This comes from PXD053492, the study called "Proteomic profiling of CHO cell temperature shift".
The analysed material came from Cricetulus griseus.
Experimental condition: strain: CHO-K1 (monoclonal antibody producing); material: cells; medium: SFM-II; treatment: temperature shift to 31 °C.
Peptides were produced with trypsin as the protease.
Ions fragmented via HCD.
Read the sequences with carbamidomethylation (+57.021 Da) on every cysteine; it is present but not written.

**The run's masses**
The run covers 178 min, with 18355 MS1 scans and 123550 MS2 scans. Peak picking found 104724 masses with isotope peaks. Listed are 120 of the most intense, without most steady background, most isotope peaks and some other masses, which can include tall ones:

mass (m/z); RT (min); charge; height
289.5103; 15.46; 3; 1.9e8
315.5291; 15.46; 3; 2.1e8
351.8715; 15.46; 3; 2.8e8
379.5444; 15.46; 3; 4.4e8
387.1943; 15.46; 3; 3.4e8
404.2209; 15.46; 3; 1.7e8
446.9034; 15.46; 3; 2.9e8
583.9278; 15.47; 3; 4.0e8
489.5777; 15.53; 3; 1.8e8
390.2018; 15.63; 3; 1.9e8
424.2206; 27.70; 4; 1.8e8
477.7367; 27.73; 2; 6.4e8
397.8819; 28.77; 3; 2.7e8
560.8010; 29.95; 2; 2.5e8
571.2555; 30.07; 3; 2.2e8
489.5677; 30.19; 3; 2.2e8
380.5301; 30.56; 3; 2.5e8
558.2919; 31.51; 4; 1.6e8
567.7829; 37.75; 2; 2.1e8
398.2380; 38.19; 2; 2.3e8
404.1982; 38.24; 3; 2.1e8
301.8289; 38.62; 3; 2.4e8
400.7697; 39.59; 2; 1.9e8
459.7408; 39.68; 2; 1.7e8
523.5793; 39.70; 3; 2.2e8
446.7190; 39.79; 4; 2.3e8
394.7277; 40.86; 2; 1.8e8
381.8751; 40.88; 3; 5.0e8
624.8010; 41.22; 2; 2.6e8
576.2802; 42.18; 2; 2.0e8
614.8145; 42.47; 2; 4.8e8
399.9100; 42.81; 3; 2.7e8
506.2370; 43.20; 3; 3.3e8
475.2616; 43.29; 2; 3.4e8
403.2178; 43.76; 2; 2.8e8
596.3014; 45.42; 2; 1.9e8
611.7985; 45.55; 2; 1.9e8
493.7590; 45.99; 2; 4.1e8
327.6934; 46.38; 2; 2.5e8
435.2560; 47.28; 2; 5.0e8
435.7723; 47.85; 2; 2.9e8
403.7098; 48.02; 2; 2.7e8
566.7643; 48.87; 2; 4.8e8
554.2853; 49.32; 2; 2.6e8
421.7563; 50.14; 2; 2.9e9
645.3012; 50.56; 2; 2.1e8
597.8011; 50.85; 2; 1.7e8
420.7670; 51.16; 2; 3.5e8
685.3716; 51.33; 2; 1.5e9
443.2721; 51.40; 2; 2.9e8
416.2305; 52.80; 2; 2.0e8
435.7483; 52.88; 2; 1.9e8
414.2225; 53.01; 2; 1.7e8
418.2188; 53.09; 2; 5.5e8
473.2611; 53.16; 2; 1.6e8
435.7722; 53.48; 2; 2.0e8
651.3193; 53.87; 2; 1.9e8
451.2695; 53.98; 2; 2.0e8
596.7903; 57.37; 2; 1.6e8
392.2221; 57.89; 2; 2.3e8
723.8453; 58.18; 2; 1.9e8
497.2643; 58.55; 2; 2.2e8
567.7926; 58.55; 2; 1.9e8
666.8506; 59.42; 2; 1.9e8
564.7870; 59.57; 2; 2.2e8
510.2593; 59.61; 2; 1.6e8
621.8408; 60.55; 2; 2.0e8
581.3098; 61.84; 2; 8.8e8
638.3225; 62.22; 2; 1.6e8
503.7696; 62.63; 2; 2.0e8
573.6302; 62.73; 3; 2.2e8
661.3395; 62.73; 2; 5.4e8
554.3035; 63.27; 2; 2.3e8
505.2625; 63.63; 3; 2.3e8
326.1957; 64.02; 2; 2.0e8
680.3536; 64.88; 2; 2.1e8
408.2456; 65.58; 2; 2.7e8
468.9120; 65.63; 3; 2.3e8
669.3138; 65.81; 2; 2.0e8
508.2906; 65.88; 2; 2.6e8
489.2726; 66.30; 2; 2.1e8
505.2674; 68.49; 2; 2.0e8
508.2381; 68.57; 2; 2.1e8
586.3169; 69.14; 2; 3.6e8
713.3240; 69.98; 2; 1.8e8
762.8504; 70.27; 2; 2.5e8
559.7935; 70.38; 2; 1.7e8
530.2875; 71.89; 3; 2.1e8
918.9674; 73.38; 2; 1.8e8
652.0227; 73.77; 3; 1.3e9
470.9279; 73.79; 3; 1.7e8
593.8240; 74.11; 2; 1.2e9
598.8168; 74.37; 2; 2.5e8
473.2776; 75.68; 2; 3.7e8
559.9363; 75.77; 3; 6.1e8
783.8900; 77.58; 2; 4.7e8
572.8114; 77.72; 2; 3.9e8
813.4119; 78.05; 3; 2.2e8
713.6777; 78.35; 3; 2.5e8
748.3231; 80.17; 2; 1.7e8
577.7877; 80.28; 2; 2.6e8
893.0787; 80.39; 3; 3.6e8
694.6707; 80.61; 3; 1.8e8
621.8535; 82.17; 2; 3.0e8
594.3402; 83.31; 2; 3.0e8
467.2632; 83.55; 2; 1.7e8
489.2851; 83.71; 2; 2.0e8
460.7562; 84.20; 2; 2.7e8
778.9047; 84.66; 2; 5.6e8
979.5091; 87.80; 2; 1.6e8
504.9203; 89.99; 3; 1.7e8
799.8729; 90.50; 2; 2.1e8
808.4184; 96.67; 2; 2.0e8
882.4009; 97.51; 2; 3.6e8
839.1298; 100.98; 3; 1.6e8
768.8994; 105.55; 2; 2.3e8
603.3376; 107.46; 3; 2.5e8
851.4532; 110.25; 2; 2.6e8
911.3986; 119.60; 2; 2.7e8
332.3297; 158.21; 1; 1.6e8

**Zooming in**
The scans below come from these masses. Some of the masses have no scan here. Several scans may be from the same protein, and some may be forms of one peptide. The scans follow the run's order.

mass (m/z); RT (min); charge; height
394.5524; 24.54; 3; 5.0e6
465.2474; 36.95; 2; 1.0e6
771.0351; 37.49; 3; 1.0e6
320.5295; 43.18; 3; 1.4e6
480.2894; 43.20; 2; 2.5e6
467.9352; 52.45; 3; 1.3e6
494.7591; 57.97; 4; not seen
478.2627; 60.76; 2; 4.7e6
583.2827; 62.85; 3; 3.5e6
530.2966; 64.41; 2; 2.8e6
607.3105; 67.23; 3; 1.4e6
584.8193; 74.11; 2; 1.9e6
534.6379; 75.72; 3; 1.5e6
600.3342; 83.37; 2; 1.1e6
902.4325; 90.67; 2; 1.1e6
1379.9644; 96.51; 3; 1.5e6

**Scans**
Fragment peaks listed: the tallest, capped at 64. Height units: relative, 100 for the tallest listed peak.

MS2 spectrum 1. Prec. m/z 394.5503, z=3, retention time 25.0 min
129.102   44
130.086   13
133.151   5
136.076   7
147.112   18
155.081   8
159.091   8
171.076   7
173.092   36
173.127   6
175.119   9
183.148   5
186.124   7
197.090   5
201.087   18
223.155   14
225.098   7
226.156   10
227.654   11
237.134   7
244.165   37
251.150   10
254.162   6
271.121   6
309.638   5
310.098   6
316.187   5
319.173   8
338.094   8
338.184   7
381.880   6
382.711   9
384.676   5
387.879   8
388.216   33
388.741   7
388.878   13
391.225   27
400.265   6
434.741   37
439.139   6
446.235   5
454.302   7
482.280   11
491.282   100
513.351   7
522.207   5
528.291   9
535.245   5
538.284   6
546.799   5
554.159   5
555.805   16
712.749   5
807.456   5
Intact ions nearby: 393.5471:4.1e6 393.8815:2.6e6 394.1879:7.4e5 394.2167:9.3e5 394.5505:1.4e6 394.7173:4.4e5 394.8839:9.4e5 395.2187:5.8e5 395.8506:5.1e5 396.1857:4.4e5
Match: AELSPRPGAAGR
P(correct): 99%
From: Translation initiation factor eIF2B subunit delta (Eif2b4, A0A8C2MHI5)
Peaks accounted for: 175.119: y1; 528.291: y6; 391.225: y8++; 434.741: y9++; 491.282: y10++; 555.805: y11++; 201.087: b2; 382.711: y8-NH3++; 482.280: y10-H2O++; 546.799: y11-H2O++; 173.092: a2; 388.878: prec-NH3+++; 155.081: int(PG); 254.162: int(PR)

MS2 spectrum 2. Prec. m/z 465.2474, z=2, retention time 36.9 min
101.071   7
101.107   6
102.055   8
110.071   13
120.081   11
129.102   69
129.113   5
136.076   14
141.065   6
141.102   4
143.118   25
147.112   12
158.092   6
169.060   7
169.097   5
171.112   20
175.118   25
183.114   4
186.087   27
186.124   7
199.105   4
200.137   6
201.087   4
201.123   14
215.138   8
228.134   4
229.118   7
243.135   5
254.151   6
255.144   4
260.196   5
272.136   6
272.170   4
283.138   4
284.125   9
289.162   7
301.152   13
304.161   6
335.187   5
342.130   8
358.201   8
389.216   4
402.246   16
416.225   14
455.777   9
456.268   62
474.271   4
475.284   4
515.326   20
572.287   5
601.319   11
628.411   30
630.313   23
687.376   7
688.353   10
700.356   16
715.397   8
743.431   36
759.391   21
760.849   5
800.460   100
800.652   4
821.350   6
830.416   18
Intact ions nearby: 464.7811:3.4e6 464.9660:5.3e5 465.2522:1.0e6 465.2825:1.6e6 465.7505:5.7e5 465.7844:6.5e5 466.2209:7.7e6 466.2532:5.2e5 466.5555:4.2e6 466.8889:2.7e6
Match: VAASPEDLK
P(correct): 99%
From: Small ribosomal subunit protein mS27 (Mrps27, G3HIT8)
Peaks accounted for: 147.112: y1; 260.196: y2; 601.319: y5; 688.353: y6; 759.391: y7; 830.416: y8; 171.112: b2; 129.102: y1-H2O; 358.201: y3-NH3; 143.118: a2; 101.107: imm. K; 102.055: imm. E
Likely interfering peptide: KGDLLLNR [z=2] - 175.118: y1; 186.124: b2; 289.162: y2; 402.246: y3; 515.326: y4; 628.411: y5; 800.460: y7

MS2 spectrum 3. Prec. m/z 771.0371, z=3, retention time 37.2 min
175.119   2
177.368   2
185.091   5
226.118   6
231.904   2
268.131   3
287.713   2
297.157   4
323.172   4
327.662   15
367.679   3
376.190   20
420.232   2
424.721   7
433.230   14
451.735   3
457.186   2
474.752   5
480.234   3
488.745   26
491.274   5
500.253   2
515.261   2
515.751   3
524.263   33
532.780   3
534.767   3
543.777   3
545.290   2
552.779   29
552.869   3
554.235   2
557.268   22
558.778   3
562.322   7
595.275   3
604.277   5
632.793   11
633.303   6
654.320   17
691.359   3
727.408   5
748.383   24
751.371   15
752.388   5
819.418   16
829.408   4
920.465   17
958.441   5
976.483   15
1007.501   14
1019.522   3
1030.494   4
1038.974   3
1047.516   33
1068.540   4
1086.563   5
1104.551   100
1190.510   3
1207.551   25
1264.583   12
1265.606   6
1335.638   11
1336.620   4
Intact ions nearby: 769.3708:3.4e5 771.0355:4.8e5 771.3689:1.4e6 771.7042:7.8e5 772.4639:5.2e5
Match: KGEQGGPPPQACPSTAGEATSGVK
P(correct): 99%
From: Translation initiation factor eIF2B subunit delta (Eif2b4, A0A8C2MHI5)
Peaks accounted for: 562.322: y6; 691.359: y7; 748.383: y8; 819.418: y9; 920.465: y10; 1007.501: y11; 1104.551: y12; 552.779: y12++; 1264.583: y13; 632.793: y13++; 557.268: b6; 654.320: b7; 327.662: b7++; 751.371: b8; 376.190: b8++; 424.721: b9++; 976.483: b10; 488.745: b10++; 1047.516: b11; 524.263: b11++; 1207.551: b12; 604.277: b12++; 545.290: y6-NH3; 451.735: y10-H2O++; 543.777: y12-H2O++; 297.157: b3-H2O; 367.679: b8-NH3++; 480.234: b10-NH3++; 1030.494: b11-NH3; 515.261: b11-H2O++; 515.751: b11-NH3++; 595.275: b12-H2O++; 1019.522: a11; 185.091: int(PS); 226.118: int(PQ); 323.172: int(PPQ); 457.186: int(PQAC); 554.235: int(PPQAC)

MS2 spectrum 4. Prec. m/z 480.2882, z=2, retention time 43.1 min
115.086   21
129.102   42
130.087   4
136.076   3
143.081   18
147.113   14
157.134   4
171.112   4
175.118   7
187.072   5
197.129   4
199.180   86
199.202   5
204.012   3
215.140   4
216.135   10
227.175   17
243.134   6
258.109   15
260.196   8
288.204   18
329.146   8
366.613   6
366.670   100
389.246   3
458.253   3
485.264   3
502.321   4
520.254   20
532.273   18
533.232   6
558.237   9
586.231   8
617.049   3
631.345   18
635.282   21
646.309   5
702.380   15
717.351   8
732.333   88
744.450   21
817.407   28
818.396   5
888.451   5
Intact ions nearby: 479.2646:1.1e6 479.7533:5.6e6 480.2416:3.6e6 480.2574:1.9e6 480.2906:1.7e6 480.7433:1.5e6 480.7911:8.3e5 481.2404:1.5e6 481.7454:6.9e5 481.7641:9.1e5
Match: SKIEIEIK
P(correct): 90%
From: Calcyclin-binding protein (Cacybp, A0A8C2MRA1)
Peaks accounted for: 147.113: y1; 260.196: y2; 389.246: y3; 502.321: y4; 744.450: y6; 216.135: b2; 458.253: b4; 129.102: y1-H2O; 130.087: y1-NH3
Likely interfering peptide: AADAVEDLR [z=2] - 143.081: b2; 175.118: y1; 258.109: b3; 288.204: y2; 329.146: b4; 532.273: y4; 631.345: y5; 702.380: y6; 817.407: y7

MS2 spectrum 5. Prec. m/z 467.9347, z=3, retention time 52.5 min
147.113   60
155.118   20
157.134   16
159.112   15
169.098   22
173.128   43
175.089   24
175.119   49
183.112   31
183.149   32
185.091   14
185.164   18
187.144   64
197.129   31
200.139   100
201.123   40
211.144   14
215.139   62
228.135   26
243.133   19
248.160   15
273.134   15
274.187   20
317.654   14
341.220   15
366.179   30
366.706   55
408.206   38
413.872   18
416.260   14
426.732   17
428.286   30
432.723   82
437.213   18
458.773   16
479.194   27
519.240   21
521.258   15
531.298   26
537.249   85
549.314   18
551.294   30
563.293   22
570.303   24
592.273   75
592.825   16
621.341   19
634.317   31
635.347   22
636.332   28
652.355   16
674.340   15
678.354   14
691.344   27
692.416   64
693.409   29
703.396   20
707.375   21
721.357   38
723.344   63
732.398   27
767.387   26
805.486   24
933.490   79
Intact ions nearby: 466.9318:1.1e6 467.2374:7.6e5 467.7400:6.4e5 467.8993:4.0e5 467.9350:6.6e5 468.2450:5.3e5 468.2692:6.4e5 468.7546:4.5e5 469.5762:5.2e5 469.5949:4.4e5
Match: NLLKPISVESSSK
P(correct): 99%
From: Calcyclin-binding protein (Cacybp, A0A8C2MRA1)
Peaks accounted for: 147.113: y1; 408.206: y4; 537.249: y5; 636.332: y6; 723.344: y7; 933.490: y9; 531.298: y10++; 228.135: b2; 341.220: b3; 519.240: y5-H2O; 200.139: a2

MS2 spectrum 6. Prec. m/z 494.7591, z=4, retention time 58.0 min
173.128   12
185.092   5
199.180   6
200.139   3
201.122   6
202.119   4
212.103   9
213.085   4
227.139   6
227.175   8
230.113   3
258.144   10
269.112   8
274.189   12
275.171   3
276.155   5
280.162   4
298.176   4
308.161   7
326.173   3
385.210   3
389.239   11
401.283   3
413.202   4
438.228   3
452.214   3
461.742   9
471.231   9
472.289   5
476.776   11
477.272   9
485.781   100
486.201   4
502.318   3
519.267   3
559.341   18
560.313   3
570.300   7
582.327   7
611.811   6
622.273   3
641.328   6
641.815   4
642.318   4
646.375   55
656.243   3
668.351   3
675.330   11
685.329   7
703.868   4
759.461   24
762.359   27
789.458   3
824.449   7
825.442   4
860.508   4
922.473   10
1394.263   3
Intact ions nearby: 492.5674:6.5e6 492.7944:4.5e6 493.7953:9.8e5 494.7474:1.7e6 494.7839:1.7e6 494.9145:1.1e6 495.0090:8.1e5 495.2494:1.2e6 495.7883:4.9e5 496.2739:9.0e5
Match: RGEQVALANWQNHPSLR
P(correct): 90%
From: Translation initiation factor eIF2B subunit delta (Eif2b4, A0A8C2MHI5)
Peaks accounted for: 472.289: y4; 519.267: y8++; 611.811: y10++; 668.351: y11++; 703.868: y12++; 471.231: b4; 570.300: b5; 922.473: b9-NH3; 461.742: b9-NH3++

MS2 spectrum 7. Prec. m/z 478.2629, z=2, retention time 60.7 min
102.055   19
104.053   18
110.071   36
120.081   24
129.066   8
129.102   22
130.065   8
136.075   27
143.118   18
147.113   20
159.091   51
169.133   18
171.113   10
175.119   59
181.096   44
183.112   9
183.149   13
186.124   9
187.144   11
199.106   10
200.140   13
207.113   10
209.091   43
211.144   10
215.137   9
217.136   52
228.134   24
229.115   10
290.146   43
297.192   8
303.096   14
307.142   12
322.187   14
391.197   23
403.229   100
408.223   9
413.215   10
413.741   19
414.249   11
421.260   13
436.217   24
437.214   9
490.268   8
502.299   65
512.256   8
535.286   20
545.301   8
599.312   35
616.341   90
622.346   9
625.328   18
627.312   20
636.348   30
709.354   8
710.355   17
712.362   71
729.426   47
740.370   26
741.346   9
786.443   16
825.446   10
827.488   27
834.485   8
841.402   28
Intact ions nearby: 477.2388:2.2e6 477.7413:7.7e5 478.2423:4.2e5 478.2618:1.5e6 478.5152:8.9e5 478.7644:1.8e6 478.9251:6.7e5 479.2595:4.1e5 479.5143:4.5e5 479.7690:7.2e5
Match: EPLNVLDR
P(correct): 99%
From: Small ribosomal subunit protein mS27 (Mrps27, G3HIT8)
Peaks accounted for: 175.119: y1; 290.146: y2; 403.229: y3; 502.299: y4; 616.341: y5; 729.426: y6; 413.741: y7++; 599.312: y5-NH3; 209.091: b2-H2O; 436.217: b4-H2O; 535.286: b5-H2O; 102.055: a1; 199.106: a2

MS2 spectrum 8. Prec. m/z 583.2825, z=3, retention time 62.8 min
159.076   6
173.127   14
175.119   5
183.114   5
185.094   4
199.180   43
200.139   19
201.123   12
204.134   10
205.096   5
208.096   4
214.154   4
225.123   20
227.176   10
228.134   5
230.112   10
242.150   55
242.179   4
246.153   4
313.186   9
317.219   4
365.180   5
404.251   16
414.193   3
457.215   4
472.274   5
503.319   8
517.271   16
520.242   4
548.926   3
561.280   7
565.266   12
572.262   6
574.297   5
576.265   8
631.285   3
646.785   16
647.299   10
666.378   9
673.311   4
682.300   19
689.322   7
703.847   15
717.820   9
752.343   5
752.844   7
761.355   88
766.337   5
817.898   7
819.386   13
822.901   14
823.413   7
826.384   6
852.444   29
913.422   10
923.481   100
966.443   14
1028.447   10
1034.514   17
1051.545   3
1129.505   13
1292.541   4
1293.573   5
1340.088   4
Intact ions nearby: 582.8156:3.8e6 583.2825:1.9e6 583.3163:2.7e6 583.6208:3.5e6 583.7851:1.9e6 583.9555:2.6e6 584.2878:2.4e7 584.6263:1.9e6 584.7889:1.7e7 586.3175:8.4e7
Match: LLSAAYTDSHQWEAR
P(correct): 99%
From: Small ribosomal subunit protein mS27 (Mrps27, G3HIT8)
Peaks accounted for: 175.119: y1; 246.153: y2; 561.280: y4; 826.384: y6; 913.422: y7; 457.215: y7++; 1028.447: y8; 1129.505: y9; 565.266: y9++; 1292.541: y10; 646.785: y10++; 682.300: y11++; 717.820: y12++; 817.898: y14++; 227.176: b2; 673.311: y11-H2O++; 752.343: y13-H2O++; 199.180: a2; 230.112: int(SAA); 752.844: y13-H2O++ isotope

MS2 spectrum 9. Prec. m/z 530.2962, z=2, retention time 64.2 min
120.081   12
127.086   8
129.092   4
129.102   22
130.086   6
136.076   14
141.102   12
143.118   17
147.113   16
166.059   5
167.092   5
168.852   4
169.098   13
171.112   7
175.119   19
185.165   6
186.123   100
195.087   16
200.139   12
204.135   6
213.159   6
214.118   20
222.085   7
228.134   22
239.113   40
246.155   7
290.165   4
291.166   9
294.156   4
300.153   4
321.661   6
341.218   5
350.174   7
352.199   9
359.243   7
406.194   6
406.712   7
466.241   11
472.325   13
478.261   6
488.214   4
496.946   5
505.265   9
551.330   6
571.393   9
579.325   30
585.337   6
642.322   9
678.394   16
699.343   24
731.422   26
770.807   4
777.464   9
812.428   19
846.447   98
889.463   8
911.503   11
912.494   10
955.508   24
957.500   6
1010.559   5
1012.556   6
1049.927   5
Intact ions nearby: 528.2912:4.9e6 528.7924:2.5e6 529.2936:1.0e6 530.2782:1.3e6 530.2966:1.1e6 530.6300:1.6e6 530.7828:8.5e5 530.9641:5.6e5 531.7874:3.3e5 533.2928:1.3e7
Match: not identified

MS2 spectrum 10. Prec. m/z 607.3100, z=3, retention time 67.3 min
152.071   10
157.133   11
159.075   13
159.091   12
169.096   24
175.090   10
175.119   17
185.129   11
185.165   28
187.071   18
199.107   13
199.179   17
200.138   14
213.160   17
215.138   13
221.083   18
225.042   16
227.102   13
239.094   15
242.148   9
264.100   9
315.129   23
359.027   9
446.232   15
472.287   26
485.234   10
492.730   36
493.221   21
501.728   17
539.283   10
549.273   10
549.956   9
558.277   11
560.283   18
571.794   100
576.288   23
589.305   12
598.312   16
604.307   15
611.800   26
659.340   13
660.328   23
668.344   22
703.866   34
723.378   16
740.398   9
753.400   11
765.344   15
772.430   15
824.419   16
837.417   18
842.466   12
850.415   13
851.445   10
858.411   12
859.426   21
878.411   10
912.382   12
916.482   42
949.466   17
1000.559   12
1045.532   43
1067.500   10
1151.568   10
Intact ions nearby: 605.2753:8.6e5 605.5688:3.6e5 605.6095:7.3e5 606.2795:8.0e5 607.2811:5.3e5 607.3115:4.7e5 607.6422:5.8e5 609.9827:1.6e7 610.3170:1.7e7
Against scan 6, this peptide measures about 156.10 Da lighter. Recurring here: scan 6's y4, y10++, y11++ and y12++. Moved by the same mass: scan 6's b4 to 315.129 (b3 here).
Match: GEQVALANWQNHPSLR
P(correct): 99%
From: Translation initiation factor eIF2B subunit delta (Eif2b4, A0A8C2MHI5)
Peaks accounted for: 175.119: y1; 472.287: y4; 851.445: y7; 1151.568: y9; 576.288: y9++; 611.800: y10++; 668.344: y11++; 703.866: y12++; 753.400: y13++; 187.071: b2; 315.129: b3; 485.234: b5; 598.312: b6; 659.340: y11-H2O++; 159.075: a2; 159.091: imm. W

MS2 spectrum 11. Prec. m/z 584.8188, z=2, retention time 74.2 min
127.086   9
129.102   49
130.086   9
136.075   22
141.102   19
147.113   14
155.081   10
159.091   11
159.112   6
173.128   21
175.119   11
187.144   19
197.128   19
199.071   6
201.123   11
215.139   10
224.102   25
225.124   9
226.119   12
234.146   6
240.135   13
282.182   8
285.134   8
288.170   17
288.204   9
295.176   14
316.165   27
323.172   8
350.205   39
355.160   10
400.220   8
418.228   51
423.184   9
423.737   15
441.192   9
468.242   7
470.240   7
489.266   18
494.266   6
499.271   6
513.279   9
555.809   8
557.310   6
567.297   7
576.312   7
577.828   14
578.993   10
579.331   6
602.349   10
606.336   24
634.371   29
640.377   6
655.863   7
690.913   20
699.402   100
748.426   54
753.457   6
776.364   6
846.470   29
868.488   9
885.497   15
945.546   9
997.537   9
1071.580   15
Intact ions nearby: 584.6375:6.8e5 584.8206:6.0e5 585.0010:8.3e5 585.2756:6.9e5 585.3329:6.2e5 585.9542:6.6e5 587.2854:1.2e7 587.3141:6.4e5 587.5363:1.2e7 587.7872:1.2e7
Match: PVCLPLNLDK
P(correct): 99%
From: Vitamin K-dependent protein S (Pros1, A0A8C2LN33)
Peaks accounted for: 147.113: y1; 489.266: y4; 602.349: y5; 699.402: y6; 350.205: y6++; 1071.580: y9; 197.128: b2; 470.240: b4; 567.297: b5; 129.102: y1-H2O; 130.086: y1-NH3; 576.312: prec-NH3++

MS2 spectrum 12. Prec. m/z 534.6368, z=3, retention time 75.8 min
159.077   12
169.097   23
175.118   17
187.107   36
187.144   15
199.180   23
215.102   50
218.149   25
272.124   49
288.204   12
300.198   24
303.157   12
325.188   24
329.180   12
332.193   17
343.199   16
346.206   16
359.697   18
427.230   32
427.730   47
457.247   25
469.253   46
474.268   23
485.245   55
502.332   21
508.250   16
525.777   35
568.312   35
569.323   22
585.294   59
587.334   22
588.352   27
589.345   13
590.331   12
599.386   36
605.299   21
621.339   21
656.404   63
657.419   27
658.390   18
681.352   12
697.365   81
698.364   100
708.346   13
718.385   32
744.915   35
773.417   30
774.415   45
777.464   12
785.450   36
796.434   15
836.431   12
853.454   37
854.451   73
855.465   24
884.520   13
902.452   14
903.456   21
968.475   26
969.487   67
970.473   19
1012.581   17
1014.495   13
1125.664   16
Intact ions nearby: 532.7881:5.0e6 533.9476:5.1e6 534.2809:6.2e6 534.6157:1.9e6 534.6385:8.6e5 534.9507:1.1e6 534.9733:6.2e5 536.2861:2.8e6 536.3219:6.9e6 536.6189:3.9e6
Match: LPEHLQVEGPTLLR
P(correct): 99%
From: Translation initiation factor eIF2B subunit delta (Eif2b4, A0A8C2MHI5)
Peaks accounted for: 175.118: y1; 288.204: y2; 502.332: y4; 599.386: y5; 300.198: y5++; 656.404: y6; 785.450: y7; 884.520: y8; 1012.581: y9; 1125.664: y10; 744.915: y13++; 590.331: b5; 718.385: b6; 359.697: b6++
Likely interfering peptide: NKLNDLEDALQQAK [z=3] - 218.149: y2; 346.206: y3; 474.268: y4; 658.390: y6; 773.417: y7; 902.452: y8

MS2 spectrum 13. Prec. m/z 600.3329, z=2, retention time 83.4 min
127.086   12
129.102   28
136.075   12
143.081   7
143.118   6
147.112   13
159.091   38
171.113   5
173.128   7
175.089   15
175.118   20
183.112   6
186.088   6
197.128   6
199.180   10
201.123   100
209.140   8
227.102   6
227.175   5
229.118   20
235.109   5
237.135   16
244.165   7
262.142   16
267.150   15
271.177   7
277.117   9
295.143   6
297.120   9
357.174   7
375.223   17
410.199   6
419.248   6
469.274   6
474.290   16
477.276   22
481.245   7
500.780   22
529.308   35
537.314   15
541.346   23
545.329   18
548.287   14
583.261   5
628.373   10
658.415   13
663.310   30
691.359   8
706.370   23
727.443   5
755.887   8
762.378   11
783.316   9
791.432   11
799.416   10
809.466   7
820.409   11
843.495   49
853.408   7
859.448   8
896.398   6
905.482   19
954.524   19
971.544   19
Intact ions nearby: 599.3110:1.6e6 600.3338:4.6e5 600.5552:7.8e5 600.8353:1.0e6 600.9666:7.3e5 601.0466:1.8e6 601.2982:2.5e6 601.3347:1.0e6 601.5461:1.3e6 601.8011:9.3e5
Match: DIQGQLAVLDK
P(correct): 95%
From: Vitamin K-dependent protein S (Pros1, A0A8C2LN33)
Peaks accounted for: 147.112: y1; 262.142: y2; 375.223: y3; 474.290: y4; 545.329: y5; 658.415: y6; 843.495: y8; 971.544: y9; 229.118: b2; 357.174: b3; 129.102: y1-H2O; 954.524: y9-NH3; 477.276: y9-H2O++; 201.123: a2

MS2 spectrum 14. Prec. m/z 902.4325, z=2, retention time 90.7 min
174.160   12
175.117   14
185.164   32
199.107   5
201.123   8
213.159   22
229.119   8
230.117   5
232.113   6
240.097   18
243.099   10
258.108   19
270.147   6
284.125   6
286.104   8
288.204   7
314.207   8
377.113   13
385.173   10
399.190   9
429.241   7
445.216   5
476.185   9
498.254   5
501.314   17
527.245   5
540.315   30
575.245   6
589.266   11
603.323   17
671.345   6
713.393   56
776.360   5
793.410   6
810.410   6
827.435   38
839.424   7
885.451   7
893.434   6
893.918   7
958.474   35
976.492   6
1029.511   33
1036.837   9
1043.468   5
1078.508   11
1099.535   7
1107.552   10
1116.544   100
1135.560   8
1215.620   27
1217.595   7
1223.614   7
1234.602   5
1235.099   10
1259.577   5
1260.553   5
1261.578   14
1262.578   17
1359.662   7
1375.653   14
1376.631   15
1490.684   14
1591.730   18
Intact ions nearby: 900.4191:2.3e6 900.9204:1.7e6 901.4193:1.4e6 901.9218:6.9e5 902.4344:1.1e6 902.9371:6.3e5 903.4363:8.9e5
Match: LVTDCVSAMNPDNVLR
P(correct): 99%
From: 3'(2'),5'-bisphosphate nucleotidase 1 (Bpnt1, A0A3L7HIE2)
Peaks accounted for: 175.117: y1; 288.204: y2; 501.314: y4; 713.393: y6; 827.435: y7; 958.474: y8; 1029.511: y9; 1116.544: y10; 1215.620: y11; 1375.653: y12; 1490.684: y13; 1591.730: y14; 213.159: b2; 314.207: b3; 429.241: b4; 589.266: b5; 810.410: y7-NH3; 1099.535: y10-NH3; 185.164: a2; 893.434: prec-H2O++; 893.918: prec-NH3++; 201.123: int(VT); 377.113: int(TDC); 476.185: int(VTDC)

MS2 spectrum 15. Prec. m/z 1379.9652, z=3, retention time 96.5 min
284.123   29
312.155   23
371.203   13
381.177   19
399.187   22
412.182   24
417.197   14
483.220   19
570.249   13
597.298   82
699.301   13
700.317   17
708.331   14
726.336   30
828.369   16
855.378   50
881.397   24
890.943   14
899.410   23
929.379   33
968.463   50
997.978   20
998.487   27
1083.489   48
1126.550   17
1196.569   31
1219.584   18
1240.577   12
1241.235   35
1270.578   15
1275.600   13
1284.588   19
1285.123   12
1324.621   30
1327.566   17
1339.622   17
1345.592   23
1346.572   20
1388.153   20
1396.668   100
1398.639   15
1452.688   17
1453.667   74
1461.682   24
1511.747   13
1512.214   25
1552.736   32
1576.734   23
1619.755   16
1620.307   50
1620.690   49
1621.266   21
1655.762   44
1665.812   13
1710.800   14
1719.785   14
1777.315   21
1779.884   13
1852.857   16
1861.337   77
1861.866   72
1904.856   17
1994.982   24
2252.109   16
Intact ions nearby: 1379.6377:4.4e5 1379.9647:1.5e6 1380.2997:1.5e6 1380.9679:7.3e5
Match: EVTSPADQASETEPQ[Deamidated]EGEGSLGSANLVEQLDIEEPEHSK
P(correct): 75%
Also possible: anything else, probability 25%
From: Small ribosomal subunit protein mS27 (Mrps27, G3HIT8), if the peptide is right
Peaks accounted for: 371.203: y3; 597.298: y5; 726.336: y6; 855.378: y7; 968.463: y8; 1083.489: y9; 1196.569: y10; 1324.621: y11; 1453.667: y12; 1552.736: y13; 1665.812: y14; 1779.884: y15; 1994.982: y18; 997.978: y18++; 2252.109: y21; 1126.550: y21++; 1219.584: y23++; 1461.682: y27++; 1512.214: y28++; 1576.734: y29++; 1655.762: y31++; 1719.785: y32++; 1777.315: y33++; 1861.337: y35++; 1904.856: y36++; 417.197: b4; 700.317: b7; 828.369: b8; 899.410: b9; 1345.592: b13; 483.220: y4-NH3; 708.331: y6-H2O; 1275.600: y24-NH3++; 1339.622: y25-H2O++; 1388.153: y26-H2O++; 1452.688: y27-H2O++; 1710.800: y32-H2O++; 1852.857: y35-NH3++; 312.155: b3-H2O; 399.187: b4-H2O; 881.397: b9-H2O; 1327.566: b13-H2O; 284.123: int(PAD); 412.182: int(PADQ); 570.249: int(PADQAS); 998.487: y18++ isotope

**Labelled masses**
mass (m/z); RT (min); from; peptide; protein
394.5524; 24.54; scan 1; AELSPRPGAAGR; Eif2b4
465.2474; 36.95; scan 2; VAASPEDLK; Mrps27
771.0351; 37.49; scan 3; KGEQGGPPPQACPSTAGEATSGVK; Eif2b4
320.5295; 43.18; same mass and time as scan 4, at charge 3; SKIEIEIK; Cacybp
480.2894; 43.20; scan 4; SKIEIEIK; Cacybp
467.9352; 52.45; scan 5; NLLKPISVESSSK; Cacybp
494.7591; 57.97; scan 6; RGEQVALANWQNHPSLR; Eif2b4
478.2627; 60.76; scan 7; EPLNVLDR; Mrps27
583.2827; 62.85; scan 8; LLSAAYTDSHQWEAR; Mrps27
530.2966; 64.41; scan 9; unknown; -
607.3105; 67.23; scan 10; GEQVALANWQNHPSLR; Eif2b4
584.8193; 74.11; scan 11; PVCLPLNLDK; Pros1
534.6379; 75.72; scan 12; LPEHLQVEGPTLLR; Eif2b4
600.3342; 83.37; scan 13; DIQGQLAVLDK; Pros1
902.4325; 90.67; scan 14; LVTDCVSAMNPDNVLR; Bpnt1
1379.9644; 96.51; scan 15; EVTSPADQASETEPQ[Deamidated]EGEGSLGSANLVEQLDIEEPEHSK (uncertain); Mrps27, if the peptide is right

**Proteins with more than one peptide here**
- Scans 1, 3, 6, 10 and 12: 5 peptides of Translation initiation factor eIF2B subunit delta (Eif2b4, A0A8C2MHI5). These scans cover residues 39-50, 140-163, 165-178 and 489-505 of its 545 residues.
- Scans 2, 7 and 8: 3 peptides of Small ribosomal subunit protein mS27 (Mrps27, G3HIT8). These scans cover residues 29-43, 266-274 and 278-285 of its 415 residues. Scan 15 may belong here too.
- Scans 4 and 5: 2 peptides of Calcyclin-binding protein (Cacybp, A0A8C2MRA1). These scans cover residues 36-43 and 132-144 of its 229 residues.
- Scans 11 and 13: 2 peptides of Vitamin K-dependent protein S (Pros1, A0A8C2LN33). These scans cover residues 286-295 and 598-608 of its 675 residues.